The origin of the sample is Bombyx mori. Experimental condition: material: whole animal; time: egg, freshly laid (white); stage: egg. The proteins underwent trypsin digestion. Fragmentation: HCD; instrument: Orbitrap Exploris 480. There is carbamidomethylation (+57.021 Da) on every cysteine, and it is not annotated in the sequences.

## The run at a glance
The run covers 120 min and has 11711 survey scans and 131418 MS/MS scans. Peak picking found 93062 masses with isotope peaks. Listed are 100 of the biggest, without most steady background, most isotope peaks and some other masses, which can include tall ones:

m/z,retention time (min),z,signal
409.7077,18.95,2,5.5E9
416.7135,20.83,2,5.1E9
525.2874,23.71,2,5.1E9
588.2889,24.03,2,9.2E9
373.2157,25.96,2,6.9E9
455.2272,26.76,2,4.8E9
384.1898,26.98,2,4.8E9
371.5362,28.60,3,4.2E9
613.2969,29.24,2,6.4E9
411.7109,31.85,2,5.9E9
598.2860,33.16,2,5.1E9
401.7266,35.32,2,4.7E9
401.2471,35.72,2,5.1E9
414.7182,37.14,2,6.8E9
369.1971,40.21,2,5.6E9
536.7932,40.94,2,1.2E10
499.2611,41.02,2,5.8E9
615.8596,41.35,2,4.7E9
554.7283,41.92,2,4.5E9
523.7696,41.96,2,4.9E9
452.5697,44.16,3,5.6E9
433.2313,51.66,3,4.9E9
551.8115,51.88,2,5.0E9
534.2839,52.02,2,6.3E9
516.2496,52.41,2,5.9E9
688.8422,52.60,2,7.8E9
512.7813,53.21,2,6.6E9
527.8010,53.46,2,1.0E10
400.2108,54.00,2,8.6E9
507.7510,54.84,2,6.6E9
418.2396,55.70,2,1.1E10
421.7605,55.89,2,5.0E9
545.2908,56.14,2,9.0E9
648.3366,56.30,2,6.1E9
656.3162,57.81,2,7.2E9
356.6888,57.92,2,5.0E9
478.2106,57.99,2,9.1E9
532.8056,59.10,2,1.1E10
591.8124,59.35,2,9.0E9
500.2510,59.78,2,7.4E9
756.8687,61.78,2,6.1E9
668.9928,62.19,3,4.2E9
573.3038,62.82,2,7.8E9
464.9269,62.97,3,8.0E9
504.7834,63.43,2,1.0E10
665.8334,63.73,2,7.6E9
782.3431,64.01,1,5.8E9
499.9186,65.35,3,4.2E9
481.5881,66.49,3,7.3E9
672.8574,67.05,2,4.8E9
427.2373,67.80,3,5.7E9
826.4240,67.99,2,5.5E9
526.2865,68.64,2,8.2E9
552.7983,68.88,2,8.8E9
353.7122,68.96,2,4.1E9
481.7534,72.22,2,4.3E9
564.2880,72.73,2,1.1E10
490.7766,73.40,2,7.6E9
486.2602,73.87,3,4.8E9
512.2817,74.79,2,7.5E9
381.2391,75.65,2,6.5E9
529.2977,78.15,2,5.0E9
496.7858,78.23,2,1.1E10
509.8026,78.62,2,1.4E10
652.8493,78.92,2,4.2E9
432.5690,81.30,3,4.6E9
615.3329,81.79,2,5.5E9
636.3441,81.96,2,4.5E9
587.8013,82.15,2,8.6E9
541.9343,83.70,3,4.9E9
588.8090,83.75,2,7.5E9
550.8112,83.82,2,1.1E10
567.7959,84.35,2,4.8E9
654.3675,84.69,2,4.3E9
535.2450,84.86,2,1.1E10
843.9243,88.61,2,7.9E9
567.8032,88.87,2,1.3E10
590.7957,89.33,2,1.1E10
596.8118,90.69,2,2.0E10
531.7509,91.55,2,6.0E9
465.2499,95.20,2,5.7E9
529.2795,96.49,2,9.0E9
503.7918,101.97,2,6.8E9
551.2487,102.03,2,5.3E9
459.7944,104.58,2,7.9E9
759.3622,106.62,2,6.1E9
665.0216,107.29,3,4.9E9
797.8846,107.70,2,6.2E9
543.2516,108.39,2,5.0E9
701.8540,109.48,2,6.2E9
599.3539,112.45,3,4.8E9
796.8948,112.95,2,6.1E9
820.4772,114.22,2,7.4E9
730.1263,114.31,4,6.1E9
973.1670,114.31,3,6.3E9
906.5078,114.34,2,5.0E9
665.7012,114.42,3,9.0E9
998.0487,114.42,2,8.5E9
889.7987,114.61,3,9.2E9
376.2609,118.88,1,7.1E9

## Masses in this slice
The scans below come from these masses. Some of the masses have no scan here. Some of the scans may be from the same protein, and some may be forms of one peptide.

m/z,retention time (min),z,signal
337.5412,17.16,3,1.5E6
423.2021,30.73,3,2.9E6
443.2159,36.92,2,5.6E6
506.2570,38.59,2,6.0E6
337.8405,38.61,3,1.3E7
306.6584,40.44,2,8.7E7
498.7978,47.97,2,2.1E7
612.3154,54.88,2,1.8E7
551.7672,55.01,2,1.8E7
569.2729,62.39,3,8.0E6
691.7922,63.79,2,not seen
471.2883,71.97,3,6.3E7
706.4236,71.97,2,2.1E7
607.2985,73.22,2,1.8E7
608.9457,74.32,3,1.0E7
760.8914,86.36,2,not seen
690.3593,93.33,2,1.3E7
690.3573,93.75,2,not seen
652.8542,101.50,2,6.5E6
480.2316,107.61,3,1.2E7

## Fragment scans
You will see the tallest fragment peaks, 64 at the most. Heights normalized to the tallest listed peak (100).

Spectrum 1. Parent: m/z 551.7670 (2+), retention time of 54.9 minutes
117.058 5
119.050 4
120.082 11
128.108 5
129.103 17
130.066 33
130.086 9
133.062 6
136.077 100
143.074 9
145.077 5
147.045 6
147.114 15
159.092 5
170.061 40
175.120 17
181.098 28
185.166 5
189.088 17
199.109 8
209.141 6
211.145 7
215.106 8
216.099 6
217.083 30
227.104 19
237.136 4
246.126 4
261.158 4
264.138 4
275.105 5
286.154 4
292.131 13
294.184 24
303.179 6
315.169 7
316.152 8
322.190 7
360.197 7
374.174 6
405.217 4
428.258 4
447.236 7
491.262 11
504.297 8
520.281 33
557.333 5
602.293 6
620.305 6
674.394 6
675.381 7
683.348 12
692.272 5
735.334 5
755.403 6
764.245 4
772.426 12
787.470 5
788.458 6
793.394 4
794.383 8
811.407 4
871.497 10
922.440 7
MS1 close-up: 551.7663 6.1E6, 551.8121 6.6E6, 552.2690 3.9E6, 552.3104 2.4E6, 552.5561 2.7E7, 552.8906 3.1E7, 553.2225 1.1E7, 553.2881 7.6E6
Possible sequences:
1. YQQYPEFK	almost certain, 99%
From: Cytochrome c oxidase assembly protein COX15 homolog (A0A8R2HQF7)
Matched peaks: 147.114 = y(1) +K, 294.184 = y(2) +F, 520.281 = y(4) +PE, 683.348 = y(5) +Y, 811.407 = y(6) +Q, 292.131 = b(2) +YQ, 129.103 = y(1)-H2O, 130.086 = y(1)-NH3, 405.217 = y(3)-H2O, 793.394 = y(6)-H2O, 794.383 = y(6)-NH3, 922.440 = y(7)-NH3, 275.105 = b(2)-NH3, 264.138 = a(2), 374.174 = internal PEF, 120.082 = F immonium, 136.077 = Y immonium

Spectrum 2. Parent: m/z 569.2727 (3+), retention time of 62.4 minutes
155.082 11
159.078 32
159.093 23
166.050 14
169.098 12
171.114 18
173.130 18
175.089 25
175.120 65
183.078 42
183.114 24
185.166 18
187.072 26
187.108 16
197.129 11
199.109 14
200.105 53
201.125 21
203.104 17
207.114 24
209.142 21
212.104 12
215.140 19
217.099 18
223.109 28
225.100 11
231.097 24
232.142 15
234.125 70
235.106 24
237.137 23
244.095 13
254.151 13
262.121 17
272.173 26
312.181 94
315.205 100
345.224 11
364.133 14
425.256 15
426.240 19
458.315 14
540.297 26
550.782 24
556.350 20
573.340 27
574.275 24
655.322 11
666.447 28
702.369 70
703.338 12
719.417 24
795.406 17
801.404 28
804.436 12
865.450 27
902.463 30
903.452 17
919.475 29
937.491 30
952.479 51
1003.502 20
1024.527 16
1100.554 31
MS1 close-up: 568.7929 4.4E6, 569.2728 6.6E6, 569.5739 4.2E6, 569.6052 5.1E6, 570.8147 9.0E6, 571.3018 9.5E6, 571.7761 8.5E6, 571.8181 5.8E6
Possible sequences:
1. NFTENPTTVQFDHR	almost certain, 99%
From: Cytochrome c oxidase assembly protein COX15 homolog (A0A8R2HQF7)
Matched peaks: 175.120 = y(1) +R, 312.181 = y(2) +H, 574.275 = y(4) +FD, 801.404 = y(6) +VQ, 902.463 = y(7) +T, 1003.502 = y(8) +T, 1100.554 = y(9) +P, 550.782 = y(9)^2+, 262.121 = b(2) +NF, 234.125 = a(2)

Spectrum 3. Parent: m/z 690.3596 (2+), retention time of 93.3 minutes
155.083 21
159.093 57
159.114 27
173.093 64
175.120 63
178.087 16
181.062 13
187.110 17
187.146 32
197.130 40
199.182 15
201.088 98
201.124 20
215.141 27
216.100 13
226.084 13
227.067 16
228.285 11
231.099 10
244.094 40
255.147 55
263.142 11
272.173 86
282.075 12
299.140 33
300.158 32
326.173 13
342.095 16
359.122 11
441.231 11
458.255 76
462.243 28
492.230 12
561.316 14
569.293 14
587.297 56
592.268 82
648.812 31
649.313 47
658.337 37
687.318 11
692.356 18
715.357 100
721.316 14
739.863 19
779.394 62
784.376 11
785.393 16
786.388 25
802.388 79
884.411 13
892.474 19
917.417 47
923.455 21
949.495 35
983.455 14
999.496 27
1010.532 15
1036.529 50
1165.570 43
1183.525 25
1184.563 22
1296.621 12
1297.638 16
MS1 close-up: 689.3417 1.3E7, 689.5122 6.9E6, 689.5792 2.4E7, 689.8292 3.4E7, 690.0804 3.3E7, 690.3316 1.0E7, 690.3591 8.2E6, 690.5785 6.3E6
Possible sequences:
1. LTESGLSMVTWR	almost certain, 99%
From: Cytochrome c oxidase assembly protein COX15 homolog (A0A8R2HQF7)
Matched peaks: 175.120 = y(1) +R, 462.243 = y(3) +TW, 561.316 = y(4) +V, 692.356 = y(5) +M, 779.394 = y(6) +S, 892.474 = y(7) +L, 949.495 = y(8) +G, 1036.529 = y(9) +S, 1165.570 = y(10) +E, 215.141 = b(2) +LT, 197.130 = b(2)-H2O, 326.173 = b(3)-H2O, 187.146 = a(2), 159.093 = W immonium
Apparently also in the isolation window: AEVYSHVHMELISVDQDSGAEWPR [z=4] - 201.088 = b(2), 272.173 = y(2), 300.158 = b(3), 458.255 = y(3), 587.297 = y(4), 658.337 = y(5), 715.357 = y(6), 802.388 = y(7), 917.417 = y(8), 1183.525 = b(10)

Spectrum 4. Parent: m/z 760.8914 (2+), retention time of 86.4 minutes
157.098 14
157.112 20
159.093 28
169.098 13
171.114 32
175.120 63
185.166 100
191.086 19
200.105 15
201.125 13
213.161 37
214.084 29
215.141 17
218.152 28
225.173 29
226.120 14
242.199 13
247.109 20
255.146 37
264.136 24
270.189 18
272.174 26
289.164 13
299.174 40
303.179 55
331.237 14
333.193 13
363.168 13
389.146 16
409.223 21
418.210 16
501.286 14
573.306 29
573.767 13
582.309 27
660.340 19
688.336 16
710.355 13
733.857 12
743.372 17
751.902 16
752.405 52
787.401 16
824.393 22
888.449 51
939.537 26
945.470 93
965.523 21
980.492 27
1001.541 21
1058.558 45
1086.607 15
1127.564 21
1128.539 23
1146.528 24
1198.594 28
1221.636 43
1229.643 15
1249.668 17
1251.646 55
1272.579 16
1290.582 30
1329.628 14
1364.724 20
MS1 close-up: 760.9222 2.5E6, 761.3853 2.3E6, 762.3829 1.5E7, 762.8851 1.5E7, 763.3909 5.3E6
Possible sequences:
1. QYDLLTVDTPEAR	highly likely, 90%
From: Damage-control phosphatase ARMT1 (A0A8R2R3N0)
Matched peaks: 175.120 = y(1) +R, 573.306 = y(5), 688.336 = y(6) +D, 787.401 = y(7) +V, 888.449 = y(8) +T, 1001.541 = y(9) +L, 1229.643 = y(11) +DL, 389.146 = b(3)-H2O, 1329.628 = b(12)-NH3, 264.136 = a(2)
Apparently also in the isolation window: VAQYLGEVLEDQR [z=2] - 171.114 = b(2), 299.174 = b(3), 303.179 = y(2), 418.210 = y(3), 660.340 = y(5), 945.470 = y(8), 1058.558 = y(9)

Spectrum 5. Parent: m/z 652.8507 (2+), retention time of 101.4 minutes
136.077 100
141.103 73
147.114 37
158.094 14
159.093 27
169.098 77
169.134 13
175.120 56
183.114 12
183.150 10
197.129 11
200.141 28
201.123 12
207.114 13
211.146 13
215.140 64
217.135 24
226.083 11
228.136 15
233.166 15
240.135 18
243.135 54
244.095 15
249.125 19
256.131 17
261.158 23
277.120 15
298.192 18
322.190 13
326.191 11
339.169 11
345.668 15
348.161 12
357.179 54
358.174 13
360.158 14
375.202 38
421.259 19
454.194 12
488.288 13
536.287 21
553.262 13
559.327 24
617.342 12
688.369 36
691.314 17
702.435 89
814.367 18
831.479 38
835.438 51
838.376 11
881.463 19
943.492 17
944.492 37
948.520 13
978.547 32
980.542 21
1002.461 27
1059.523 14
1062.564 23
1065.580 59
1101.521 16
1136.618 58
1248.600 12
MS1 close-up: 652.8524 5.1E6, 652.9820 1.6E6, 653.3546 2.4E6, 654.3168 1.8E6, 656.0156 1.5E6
Possible sequences:
1. [+42.0106]-VTNLFIGENQK	more likely than not, 80%
From: Uncharacterized protein (A0A8R2M5H8), if the peptide is right
Matched peaks: 147.114 = y(1) +K, 688.369 = y(6), 835.438 = y(7) +F, 948.520 = y(8) +L, 1062.564 = y(9) +N, 243.135 = b(2) +[+42.0106]-VT, 357.179 = b(3) +N, 339.169 = b(3)-H2O, 215.140 = a(2), 375.202 = internal NLF, 488.288 = internal NLFI

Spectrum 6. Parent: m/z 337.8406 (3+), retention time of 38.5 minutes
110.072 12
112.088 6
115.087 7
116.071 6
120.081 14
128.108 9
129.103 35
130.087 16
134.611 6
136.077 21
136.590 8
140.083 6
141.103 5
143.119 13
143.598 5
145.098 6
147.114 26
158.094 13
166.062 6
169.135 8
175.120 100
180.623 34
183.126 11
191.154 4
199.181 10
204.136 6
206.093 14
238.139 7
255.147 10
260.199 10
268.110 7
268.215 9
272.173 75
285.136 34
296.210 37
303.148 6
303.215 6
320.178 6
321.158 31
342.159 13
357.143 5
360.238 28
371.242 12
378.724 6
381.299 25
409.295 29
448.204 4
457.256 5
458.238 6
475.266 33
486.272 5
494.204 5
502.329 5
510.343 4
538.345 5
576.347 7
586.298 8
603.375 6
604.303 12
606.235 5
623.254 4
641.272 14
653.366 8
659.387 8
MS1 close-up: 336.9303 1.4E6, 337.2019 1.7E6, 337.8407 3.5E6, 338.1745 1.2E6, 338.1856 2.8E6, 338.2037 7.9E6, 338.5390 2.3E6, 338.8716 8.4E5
Possible sequences:
1. FHGPSDVPR	almost certain, 99%
From: Cytochrome c oxidase assembly protein COX15 homolog (A0A8R2HQF7)
Matched peaks: 175.120 = y(1) +R, 272.173 = y(2) +P, 136.590 = y(2)^2+, 371.242 = y(3) +V, 486.272 = y(4) +D, 285.136 = b(2) +FH, 342.159 = b(3) +G, 641.272 = b(6) +PSD, 158.094 = y(1)-NH3, 255.147 = y(2)-NH3, 357.143 = internal GPSD, 110.072 = H immonium, 112.088 = R-NH3 immonium, 120.081 = F immonium

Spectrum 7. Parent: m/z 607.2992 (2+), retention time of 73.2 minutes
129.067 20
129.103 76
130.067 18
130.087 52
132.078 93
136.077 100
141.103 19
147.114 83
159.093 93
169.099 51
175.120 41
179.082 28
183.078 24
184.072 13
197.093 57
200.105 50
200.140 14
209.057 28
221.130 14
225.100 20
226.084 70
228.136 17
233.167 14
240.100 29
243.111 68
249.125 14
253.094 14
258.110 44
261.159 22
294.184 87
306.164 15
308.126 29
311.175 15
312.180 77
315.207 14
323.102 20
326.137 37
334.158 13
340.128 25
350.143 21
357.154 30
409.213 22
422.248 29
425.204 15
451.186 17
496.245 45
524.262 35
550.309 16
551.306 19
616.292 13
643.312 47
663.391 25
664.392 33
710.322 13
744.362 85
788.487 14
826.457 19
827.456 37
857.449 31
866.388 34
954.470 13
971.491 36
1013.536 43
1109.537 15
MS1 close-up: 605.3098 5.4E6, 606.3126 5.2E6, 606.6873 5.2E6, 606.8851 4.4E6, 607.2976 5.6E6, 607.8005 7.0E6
Possible sequences:
1. NQNITFSDFK	almost certain, 99%
From: Cytochrome c oxidase assembly protein COX15 homolog (A0A8R2HQF7)
Matched peaks: 147.114 = y(1) +K, 294.184 = y(2) +F, 409.213 = y(3) +D, 496.245 = y(4) +S, 643.312 = y(5) +F, 744.362 = y(6) +T, 857.449 = y(7) +I, 971.491 = y(8) +N, 243.111 = b(2) +NQ, 357.154 = b(3) +N, 129.103 = y(1)-H2O, 130.087 = y(1)-NH3, 954.470 = y(8)-NH3, 225.100 = b(2)-H2O, 226.084 = b(2)-NH3, 340.128 = b(3)-NH3, 451.186 = internal TFSD

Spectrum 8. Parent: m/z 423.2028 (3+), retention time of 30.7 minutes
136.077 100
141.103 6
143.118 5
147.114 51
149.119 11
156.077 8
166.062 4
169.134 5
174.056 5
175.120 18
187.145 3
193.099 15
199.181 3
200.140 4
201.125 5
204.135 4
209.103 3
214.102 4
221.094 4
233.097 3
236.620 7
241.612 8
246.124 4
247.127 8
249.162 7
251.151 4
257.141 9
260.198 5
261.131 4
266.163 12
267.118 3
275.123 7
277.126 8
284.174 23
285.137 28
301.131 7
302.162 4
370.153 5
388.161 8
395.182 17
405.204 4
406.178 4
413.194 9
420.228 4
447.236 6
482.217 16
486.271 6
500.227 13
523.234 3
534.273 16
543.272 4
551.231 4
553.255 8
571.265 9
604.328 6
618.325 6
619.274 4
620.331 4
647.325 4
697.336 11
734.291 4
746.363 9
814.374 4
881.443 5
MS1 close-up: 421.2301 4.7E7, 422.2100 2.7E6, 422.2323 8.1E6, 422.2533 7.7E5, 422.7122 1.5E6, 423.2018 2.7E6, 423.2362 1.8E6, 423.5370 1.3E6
Possible sequences:
1. HFQSAYSYHK	almost certain, 99%
From: Uncharacterized protein (A0A8R2M5H8)
Matched peaks: 147.114 = y(1) +K, 284.174 = y(2) +H, 447.236 = y(3) +Y, 534.273 = y(4) +S, 697.336 = y(5) +Y, 285.137 = b(2) +HF, 413.194 = b(3) +Q, 500.227 = b(4) +S, 571.265 = b(5) +A, 266.163 = y(2)-H2O, 395.182 = b(3)-H2O, 482.217 = b(4)-H2O, 241.612 = b(4)-H2O^2+, 553.255 = b(5)-H2O, 277.126 = b(5)-H2O^2+, 257.141 = a(2), 543.272 = a(5), 301.131 = internal YH, 370.153 = internal SYH-H2O, 388.161 = internal SYH, 551.231 = internal YSYH, 136.077 = Y immonium

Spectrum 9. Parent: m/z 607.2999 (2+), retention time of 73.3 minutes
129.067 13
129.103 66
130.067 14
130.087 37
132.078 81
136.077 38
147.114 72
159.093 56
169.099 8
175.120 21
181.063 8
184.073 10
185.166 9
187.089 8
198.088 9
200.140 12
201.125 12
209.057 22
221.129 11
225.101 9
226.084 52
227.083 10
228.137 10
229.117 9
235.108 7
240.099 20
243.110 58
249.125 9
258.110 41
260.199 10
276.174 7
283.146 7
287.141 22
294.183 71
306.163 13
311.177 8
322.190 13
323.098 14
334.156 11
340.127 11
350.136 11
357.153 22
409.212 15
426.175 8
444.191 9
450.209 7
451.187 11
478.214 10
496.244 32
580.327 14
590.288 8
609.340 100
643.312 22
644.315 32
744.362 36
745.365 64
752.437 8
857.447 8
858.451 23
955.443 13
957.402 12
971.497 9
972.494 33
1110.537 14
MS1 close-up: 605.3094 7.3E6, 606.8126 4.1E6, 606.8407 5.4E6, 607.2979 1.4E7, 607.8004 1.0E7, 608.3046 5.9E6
Same precursor as scan 7 and at about the same time. The peaks in common include that scan's y(1), y(2), y(3), y(4), y(5), y(6), y(7) and y(8).
Possible sequences:
1. NQNITFSDFK	almost certain, 99%
From: Cytochrome c oxidase assembly protein COX15 homolog (A0A8R2HQF7)
Matched peaks: 147.114 = y(1) +K, 294.183 = y(2) +F, 409.212 = y(3) +D, 496.244 = y(4) +S, 643.312 = y(5) +F, 744.362 = y(6) +T, 857.447 = y(7) +I, 971.497 = y(8) +N, 243.110 = b(2) +NQ, 357.153 = b(3) +N, 129.103 = y(1)-H2O, 130.087 = y(1)-NH3, 276.174 = y(2)-H2O, 225.101 = b(2)-H2O, 226.084 = b(2)-NH3, 340.127 = b(3)-NH3, 350.136 = internal FSD, 451.187 = internal TFSD

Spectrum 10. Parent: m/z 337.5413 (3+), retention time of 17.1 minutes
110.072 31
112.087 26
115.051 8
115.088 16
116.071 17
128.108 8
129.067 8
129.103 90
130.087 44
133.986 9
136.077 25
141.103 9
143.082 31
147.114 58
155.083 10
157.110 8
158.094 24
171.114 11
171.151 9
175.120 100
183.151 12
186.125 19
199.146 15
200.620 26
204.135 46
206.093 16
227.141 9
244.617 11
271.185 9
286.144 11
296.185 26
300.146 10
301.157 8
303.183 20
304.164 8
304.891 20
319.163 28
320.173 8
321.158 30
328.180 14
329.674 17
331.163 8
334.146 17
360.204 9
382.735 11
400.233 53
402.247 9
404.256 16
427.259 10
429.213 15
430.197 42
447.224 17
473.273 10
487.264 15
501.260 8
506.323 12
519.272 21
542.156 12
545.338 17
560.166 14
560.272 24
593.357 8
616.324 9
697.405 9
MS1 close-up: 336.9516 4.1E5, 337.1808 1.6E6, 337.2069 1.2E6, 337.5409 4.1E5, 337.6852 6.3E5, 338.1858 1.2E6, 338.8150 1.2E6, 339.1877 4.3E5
Possible sequences:
1. RRPLSPGAR picked at isotope +1	almost certain, 99%
From: Cytochrome c oxidase assembly protein COX15 homolog (A0A8R2HQF7)
Matched peaks: 175.120 = y(1) +R, 303.183 = y(3) +GA, 400.233 = y(4) +P, 200.620 = y(4)^2+, 487.264 = y(5) +S, 697.405 = y(7) +PL, 427.259 = y(8)^2+ +R, 157.110 = b(2)^2+ +RR, 382.735 = b(7)^2+, 158.094 = y(1)-NH3, 296.185 = b(2)-NH3, 506.323 = b(4)-NH3, 593.357 = b(5)-NH3, 112.087 = R-NH3 immonium

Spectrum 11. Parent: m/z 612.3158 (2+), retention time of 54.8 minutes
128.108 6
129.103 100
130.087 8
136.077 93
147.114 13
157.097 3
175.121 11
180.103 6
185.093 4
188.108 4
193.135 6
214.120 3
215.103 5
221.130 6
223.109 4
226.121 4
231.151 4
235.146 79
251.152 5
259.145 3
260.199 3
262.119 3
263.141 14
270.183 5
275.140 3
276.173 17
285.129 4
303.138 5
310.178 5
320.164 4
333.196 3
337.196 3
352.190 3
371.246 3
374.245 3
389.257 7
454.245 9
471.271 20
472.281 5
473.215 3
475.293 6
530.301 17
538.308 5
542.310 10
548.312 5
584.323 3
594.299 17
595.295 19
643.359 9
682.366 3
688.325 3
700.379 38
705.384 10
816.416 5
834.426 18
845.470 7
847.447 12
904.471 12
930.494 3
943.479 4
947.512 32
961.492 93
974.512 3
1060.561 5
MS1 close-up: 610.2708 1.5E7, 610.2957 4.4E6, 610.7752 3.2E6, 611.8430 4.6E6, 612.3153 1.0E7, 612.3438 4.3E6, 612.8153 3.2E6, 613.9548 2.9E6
Possible sequences:
1. YVGGFGTAPQAR	almost certain, 99%
From: Derlin (693079, Q2F6B5)
Matched peaks: 175.121 = y(1) +R, 471.271 = y(4) +PQA, 542.310 = y(5) +A, 643.359 = y(6) +T, 700.379 = y(7) +G, 847.447 = y(8) +F, 904.471 = y(9) +G, 961.492 = y(10) +G, 1060.561 = y(11) +V, 263.141 = b(2) +YV, 320.164 = b(3) +G, 454.245 = y(4)-NH3, 682.366 = y(7)-H2O, 943.479 = y(10)-H2O, 235.146 = a(2), 129.103 = internal VG-CO, 157.097 = internal VG, 214.120 = internal VGG, 226.121 = internal PQ, 262.119 = internal GGF, 136.077 = Y immonium
Apparently also in the isolation window: FKIETETNLK [z=2] - 147.114 = y(1), 260.199 = y(2), 276.173 = b(2), 374.245 = y(3), 389.257 = b(3), 475.293 = y(4), 705.384 = y(6), 834.426 = y(7), 947.512 = y(8)

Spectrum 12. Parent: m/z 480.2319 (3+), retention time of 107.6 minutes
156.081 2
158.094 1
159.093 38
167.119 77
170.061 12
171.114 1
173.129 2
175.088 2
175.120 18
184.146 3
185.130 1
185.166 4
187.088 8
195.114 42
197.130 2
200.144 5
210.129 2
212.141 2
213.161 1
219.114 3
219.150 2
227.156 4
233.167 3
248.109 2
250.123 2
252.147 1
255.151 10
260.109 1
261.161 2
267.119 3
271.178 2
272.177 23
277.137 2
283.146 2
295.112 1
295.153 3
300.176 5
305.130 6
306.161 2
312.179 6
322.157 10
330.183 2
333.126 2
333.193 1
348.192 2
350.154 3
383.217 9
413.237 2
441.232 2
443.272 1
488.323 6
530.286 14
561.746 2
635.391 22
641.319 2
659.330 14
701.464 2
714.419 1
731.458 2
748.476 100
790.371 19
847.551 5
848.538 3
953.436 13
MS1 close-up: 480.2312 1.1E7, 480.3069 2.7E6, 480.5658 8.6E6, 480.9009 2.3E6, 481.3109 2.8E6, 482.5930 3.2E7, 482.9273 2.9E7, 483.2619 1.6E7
Possible sequences:
1. WIWYMEFAHR	almost certain, 99%
From: Cytochrome c oxidase assembly protein COX15 homolog (A0A8R2HQF7)
Matched peaks: 175.120 = y(1) +R, 312.179 = y(2) +H, 383.217 = y(3) +A, 530.286 = y(4) +F, 659.330 = y(5) +E, 790.371 = y(6) +M, 953.436 = y(7) +Y, 300.176 = b(2) +WI, 158.094 = y(1)-NH3, 295.153 = y(2)-NH3, 641.319 = y(5)-H2O, 561.746 = y(8)-NH3^2+, 272.177 = a(2), 159.093 = W immonium

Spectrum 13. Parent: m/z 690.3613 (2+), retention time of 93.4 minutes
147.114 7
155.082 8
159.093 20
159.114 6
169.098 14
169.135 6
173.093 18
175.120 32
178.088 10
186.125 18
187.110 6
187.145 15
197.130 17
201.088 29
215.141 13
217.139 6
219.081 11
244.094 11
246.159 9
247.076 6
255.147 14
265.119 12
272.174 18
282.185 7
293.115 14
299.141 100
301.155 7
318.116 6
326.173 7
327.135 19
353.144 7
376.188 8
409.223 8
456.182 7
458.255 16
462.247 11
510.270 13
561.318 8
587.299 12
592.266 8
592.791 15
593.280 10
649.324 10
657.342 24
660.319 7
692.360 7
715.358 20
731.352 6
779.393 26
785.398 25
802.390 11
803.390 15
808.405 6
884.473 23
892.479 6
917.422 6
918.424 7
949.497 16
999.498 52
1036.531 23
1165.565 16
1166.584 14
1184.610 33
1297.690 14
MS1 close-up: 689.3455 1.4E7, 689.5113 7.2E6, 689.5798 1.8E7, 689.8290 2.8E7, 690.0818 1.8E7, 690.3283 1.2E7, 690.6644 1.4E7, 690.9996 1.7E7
The same precursor as scan 3 and at about the same time. The peaks in common include scan 3's y(3), y(4), y(5), y(6), y(7), y(8), y(9) and y(10).
Possible sequences:
1. LTESGLSMVTWR	highly likely, 90%
From: Cytochrome c oxidase assembly protein COX15 homolog (A0A8R2HQF7)
Matched peaks: 175.120 = y(1) +R, 462.247 = y(3) +TW, 561.318 = y(4) +V, 692.360 = y(5) +M, 779.393 = y(6) +S, 892.479 = y(7) +L, 949.497 = y(8) +G, 1036.531 = y(9) +S, 1165.565 = y(10) +E, 215.141 = b(2) +LT, 197.130 = b(2)-H2O, 326.173 = b(3)-H2O, 187.145 = a(2), 159.093 = W immonium
Apparently also in the isolation window: AEVYSHVHMELISVDQDSGAEWPR [z=4] - 201.088 = b(2), 272.174 = y(2), 458.255 = y(3), 587.299 = y(4), 715.358 = y(6), 802.390 = y(7), 917.422 = y(8)

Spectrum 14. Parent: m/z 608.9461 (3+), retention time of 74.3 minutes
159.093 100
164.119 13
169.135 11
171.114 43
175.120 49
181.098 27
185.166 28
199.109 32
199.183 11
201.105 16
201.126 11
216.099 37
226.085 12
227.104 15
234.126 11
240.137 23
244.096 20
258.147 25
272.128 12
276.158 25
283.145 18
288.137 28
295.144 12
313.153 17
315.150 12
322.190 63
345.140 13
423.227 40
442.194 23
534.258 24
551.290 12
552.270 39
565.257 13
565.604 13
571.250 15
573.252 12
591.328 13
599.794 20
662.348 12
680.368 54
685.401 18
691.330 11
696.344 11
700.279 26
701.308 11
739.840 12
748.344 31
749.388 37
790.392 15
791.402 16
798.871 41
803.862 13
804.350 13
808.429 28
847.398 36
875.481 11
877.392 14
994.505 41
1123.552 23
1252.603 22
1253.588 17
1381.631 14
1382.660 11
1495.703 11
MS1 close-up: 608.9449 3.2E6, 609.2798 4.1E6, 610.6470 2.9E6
Possible sequences:
1. MPTNEEEWQKEFEK	almost certain, 99%
From: Cytochrome c oxidase assembly protein COX15 homolog (A0A8R2HQF7)
Matched peaks: 276.158 = y(2) +EK, 423.227 = y(3) +F, 552.270 = y(4) +E, 680.368 = y(5) +K, 808.429 = y(6) +Q, 994.505 = y(7) +W, 1123.552 = y(8) +E, 1252.603 = y(9) +E, 1381.631 = y(10) +E, 691.330 = y(10)^2+, 1495.703 = y(11) +N, 748.344 = y(11)^2+, 798.871 = y(12)^2+ +T, 847.398 = y(13)^2+ +P, 258.147 = y(2)-H2O, 534.258 = y(4)-H2O, 662.348 = y(5)-H2O, 791.402 = y(6)-NH3, 739.840 = y(11)-NH3^2+, 201.105 = a(2), 171.114 = internal PT-CO, 181.098 = internal PT-H2O, 199.109 = internal PT, 216.099 = internal TN, 226.085 = internal NE-H2O, 244.096 = internal NE, 295.144 = internal PTN-H2O, 313.153 = internal PTN, 315.150 = internal WQ, 442.194 = internal PTNE, 159.093 = W immonium

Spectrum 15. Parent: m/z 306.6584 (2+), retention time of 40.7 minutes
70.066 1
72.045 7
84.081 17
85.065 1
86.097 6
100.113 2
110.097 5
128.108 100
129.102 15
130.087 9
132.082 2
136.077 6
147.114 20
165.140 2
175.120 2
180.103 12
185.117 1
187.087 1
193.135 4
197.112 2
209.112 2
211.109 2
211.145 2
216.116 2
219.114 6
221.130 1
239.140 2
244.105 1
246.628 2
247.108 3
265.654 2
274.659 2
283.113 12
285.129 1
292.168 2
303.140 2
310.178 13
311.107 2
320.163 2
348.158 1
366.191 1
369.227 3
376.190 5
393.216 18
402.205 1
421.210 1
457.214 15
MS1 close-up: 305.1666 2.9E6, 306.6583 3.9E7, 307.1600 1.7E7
Possible sequences: no peptide assigned

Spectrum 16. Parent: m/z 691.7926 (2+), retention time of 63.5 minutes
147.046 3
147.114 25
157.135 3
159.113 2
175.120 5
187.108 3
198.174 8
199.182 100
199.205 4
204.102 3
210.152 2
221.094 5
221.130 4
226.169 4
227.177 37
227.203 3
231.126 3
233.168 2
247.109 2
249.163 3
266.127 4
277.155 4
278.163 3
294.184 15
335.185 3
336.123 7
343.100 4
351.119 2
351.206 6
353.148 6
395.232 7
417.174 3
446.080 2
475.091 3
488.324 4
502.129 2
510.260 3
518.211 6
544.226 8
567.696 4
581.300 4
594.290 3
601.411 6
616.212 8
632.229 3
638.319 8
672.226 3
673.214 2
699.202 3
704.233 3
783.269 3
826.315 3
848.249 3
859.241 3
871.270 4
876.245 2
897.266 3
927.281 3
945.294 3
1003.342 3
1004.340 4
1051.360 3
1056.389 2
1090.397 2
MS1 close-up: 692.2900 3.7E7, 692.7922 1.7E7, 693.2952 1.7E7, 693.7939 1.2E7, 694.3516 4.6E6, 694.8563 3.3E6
Possible sequences: not identified

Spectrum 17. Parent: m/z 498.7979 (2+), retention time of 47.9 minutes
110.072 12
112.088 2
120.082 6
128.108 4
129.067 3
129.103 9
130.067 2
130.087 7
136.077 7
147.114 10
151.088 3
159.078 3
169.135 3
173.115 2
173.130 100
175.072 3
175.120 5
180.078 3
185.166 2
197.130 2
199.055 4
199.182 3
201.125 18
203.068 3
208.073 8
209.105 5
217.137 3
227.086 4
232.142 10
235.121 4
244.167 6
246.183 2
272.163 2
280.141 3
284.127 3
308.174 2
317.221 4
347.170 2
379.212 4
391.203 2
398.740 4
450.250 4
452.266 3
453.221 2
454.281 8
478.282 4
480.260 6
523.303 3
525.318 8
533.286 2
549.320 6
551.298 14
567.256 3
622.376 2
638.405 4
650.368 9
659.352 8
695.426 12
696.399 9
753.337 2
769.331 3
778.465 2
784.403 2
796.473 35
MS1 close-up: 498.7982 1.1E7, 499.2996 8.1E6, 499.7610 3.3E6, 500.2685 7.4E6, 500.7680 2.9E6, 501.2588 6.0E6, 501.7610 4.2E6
Possible sequences:
1. SITGLAHAVK	almost certain, 99%
From: Cytochrome c oxidase assembly protein COX15 homolog (A0A8R2HQF7)
Matched peaks: 147.114 = y(1) +K, 246.183 = y(2) +V, 317.221 = y(3) +A, 454.281 = y(4) +H, 525.318 = y(5) +A, 638.405 = y(6) +L, 695.426 = y(7) +G, 796.473 = y(8) +T, 398.740 = y(8)^2+, 201.125 = b(2) +SI, 129.103 = y(1)-H2O, 130.087 = y(1)-NH3, 778.465 = y(8)-H2O, 173.130 = a(2), 159.078 = internal TG, 209.105 = internal AH, 272.163 = internal ITG, 280.141 = internal AHA, 308.174 = internal HAV, 379.212 = internal GLAH, 110.072 = H immonium

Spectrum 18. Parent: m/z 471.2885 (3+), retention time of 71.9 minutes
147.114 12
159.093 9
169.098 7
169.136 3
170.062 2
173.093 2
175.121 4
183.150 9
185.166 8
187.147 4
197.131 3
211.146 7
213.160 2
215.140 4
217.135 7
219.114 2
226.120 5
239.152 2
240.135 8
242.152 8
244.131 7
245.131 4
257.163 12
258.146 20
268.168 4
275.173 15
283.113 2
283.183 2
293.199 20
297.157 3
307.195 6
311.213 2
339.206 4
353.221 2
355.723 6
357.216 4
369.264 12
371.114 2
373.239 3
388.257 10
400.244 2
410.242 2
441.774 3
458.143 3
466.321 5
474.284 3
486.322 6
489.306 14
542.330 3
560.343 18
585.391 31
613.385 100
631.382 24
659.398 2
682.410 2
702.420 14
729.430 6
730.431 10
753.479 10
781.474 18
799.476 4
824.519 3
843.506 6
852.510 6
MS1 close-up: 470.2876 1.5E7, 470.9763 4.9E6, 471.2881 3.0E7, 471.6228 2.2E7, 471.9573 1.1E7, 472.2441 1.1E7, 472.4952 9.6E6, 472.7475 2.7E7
Possible sequences:
1. VLRPFPAAATLQK	almost certain, 99%
From: Cytochrome c oxidase assembly protein COX15 homolog (A0A8R2HQF7)
Matched peaks: 147.114 = y(1) +K, 275.173 = y(2) +Q, 388.257 = y(3) +L, 489.306 = y(4) +T, 560.343 = y(5) +A, 631.382 = y(6) +A, 702.420 = y(7) +A, 799.476 = y(8) +P, 400.244 = y(8)^2+, 213.160 = b(2) +VL, 369.264 = b(3) +R, 466.321 = b(4) +P, 613.385 = b(5) +F, 307.195 = b(5)^2+, 355.723 = b(6)^2+ +P, 781.474 = b(7) +A, 852.510 = b(8) +A, 257.163 = y(2)-H2O, 258.146 = y(2)-NH3, 542.330 = y(5)-H2O, 185.166 = a(2), 585.391 = a(5), 753.479 = a(7), 824.519 = a(8), 169.098 = internal PA, 173.093 = internal AT, 187.147 = internal TL-CO, 197.131 = internal TL-H2O, 215.140 = internal TL, 217.135 = internal PF-CO, 226.120 = internal AAT-H2O, 240.135 = internal PAA, 242.152 = internal LQ, 244.131 = internal AAT, 245.131 = internal PF, 357.216 = internal AATL

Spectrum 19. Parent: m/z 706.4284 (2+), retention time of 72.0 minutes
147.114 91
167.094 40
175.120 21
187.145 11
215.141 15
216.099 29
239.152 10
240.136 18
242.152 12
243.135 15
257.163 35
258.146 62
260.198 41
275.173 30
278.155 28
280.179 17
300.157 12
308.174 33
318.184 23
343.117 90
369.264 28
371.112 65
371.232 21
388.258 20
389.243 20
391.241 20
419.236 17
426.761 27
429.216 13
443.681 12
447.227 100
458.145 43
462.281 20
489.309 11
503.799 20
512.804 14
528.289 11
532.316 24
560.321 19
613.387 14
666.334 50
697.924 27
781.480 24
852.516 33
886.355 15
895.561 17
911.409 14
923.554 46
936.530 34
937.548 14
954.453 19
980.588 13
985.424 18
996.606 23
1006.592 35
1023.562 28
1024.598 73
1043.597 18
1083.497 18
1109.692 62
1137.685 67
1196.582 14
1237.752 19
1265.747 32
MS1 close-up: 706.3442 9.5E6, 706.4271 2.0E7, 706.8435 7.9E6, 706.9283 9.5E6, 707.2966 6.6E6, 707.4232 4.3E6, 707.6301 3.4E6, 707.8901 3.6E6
Same neutral mass as scan 18, in a different charge state and at about the same time. The peaks in common include scan 18's b(3), b(5), b(7), b(8), y(1), y(2), y(3) and y(4).
Possible sequences:
1. VLRPFPAAATLQK	almost certain, 99%
From: Cytochrome c oxidase assembly protein COX15 homolog (A0A8R2HQF7)
Matched peaks: 147.114 = y(1) +K, 275.173 = y(2) +Q, 388.258 = y(3) +L, 489.309 = y(4) +T, 1043.597 = y(10), 369.264 = b(3) +VLR, 613.387 = b(5) +PF, 781.480 = b(7) +PA, 391.241 = b(7)^2+, 852.516 = b(8) +A, 426.761 = b(8)^2+, 923.554 = b(9) +A, 462.281 = b(9)^2+, 1024.598 = b(10) +T, 512.804 = b(10)^2+, 1137.685 = b(11) +L, 1265.747 = b(12) +Q, 257.163 = y(2)-H2O, 258.146 = y(2)-NH3, 371.232 = y(3)-NH3, 1006.592 = b(10)-H2O, 503.799 = b(10)-H2O^2+, 895.561 = a(9), 996.606 = a(10), 1109.692 = a(11), 1237.752 = a(12), 697.924 = precursor-NH3^2+, 240.136 = internal PAA

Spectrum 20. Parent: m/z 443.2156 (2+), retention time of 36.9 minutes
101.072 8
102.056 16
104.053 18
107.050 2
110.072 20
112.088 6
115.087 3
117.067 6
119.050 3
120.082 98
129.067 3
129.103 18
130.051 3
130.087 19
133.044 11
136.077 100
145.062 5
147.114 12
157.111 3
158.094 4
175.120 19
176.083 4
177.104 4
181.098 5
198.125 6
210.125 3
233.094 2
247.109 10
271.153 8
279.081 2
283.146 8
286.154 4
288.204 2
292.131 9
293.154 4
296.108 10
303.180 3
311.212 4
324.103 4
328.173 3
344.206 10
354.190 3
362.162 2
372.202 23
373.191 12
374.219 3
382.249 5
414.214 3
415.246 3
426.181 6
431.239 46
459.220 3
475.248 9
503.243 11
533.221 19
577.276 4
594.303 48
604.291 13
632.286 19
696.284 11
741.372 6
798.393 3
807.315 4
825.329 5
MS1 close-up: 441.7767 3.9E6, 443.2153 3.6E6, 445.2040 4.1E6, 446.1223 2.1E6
Possible sequences:
1. SGFYGAQR	almost certain, 99%
From: Uncharacterized protein (A0A8R2M5H8)
Matched peaks: 175.120 = y(1) +R, 303.180 = y(2) +Q, 374.219 = y(3) +A, 431.239 = y(4) +G, 594.303 = y(5) +Y, 741.372 = y(6) +F, 798.393 = y(7) +G, 145.062 = b(2) +SG, 292.131 = b(3) +F, 157.111 = y(1)-H2O, 158.094 = y(1)-NH3, 286.154 = y(2)-NH3, 414.214 = y(4)-NH3, 577.276 = y(5)-NH3, 117.067 = a(2), 129.067 = internal GA, 101.072 = Q immonium, 112.088 = R-NH3 immonium, 120.082 = F immonium, 136.077 = Y immonium

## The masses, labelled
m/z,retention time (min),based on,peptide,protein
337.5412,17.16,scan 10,RRPLSPGAR picked at isotope +1,Cytochrome c oxidase assembly protein COX15 homolog (A0A8R2HQF7)
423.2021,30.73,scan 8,HFQSAYSYHK,Uncharacterized protein (A0A8R2M5H8)
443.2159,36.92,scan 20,SGFYGAQR,Uncharacterized protein (A0A8R2M5H8)
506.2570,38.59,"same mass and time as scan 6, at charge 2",FHGPSDVPR,Cytochrome c oxidase assembly protein COX15 homolog (A0A8R2HQF7)
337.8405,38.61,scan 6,FHGPSDVPR,Cytochrome c oxidase assembly protein COX15 homolog (A0A8R2HQF7)
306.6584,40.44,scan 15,unknown,-
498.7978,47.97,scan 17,SITGLAHAVK,Cytochrome c oxidase assembly protein COX15 homolog (A0A8R2HQF7)
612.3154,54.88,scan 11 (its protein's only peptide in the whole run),YVGGFGTAPQAR,Derlin (Q2F6B5) (rests on one peptide)
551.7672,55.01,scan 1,YQQYPEFK,Cytochrome c oxidase assembly protein COX15 homolog (A0A8R2HQF7)
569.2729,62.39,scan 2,NFTENPTTVQFDHR,Cytochrome c oxidase assembly protein COX15 homolog (A0A8R2HQF7)
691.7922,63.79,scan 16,unknown,-
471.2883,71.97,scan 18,VLRPFPAAATLQK,Cytochrome c oxidase assembly protein COX15 homolog (A0A8R2HQF7)
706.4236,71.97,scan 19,VLRPFPAAATLQK,Cytochrome c oxidase assembly protein COX15 homolog (A0A8R2HQF7)
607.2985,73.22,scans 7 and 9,NQNITFSDFK,Cytochrome c oxidase assembly protein COX15 homolog (A0A8R2HQF7)
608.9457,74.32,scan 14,MPTNEEEWQKEFEK,Cytochrome c oxidase assembly protein COX15 homolog (A0A8R2HQF7)
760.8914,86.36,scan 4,QYDLLTVDTPEAR,Damage-control phosphatase ARMT1 (A0A8R2R3N0)
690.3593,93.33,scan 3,LTESGLSMVTWR,Cytochrome c oxidase assembly protein COX15 homolog (A0A8R2HQF7)
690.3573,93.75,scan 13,LTESGLSMVTWR,Cytochrome c oxidase assembly protein COX15 homolog (A0A8R2HQF7)
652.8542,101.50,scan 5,[+42.0106]-VTNLFIGENQK (uncertain),"Uncharacterized protein (A0A8R2M5H8), if the peptide is right"
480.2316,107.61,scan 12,WIWYMEFAHR,Cytochrome c oxidase assembly protein COX15 homolog (A0A8R2HQF7)

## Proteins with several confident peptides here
- Scans 1, 2, 3, 6, 7, 9, 10, 12, 13, 14, 17, 18 and 19: 10 peptides of Cytochrome c oxidase assembly protein COX15 homolog (A0A8R2HQF7). These scans cover residues 135-146, 152-173, 176-195, 252-260, 287-299, 305-314, 360-373 and 392-400 of its 459 residues.
- Scans 8 and 20: 2 peptides of Uncharacterized protein (A0A8R2M5H8). These scans cover residues 40-47 and 242-251 of its 1151 residues. Scan 5 may belong here too.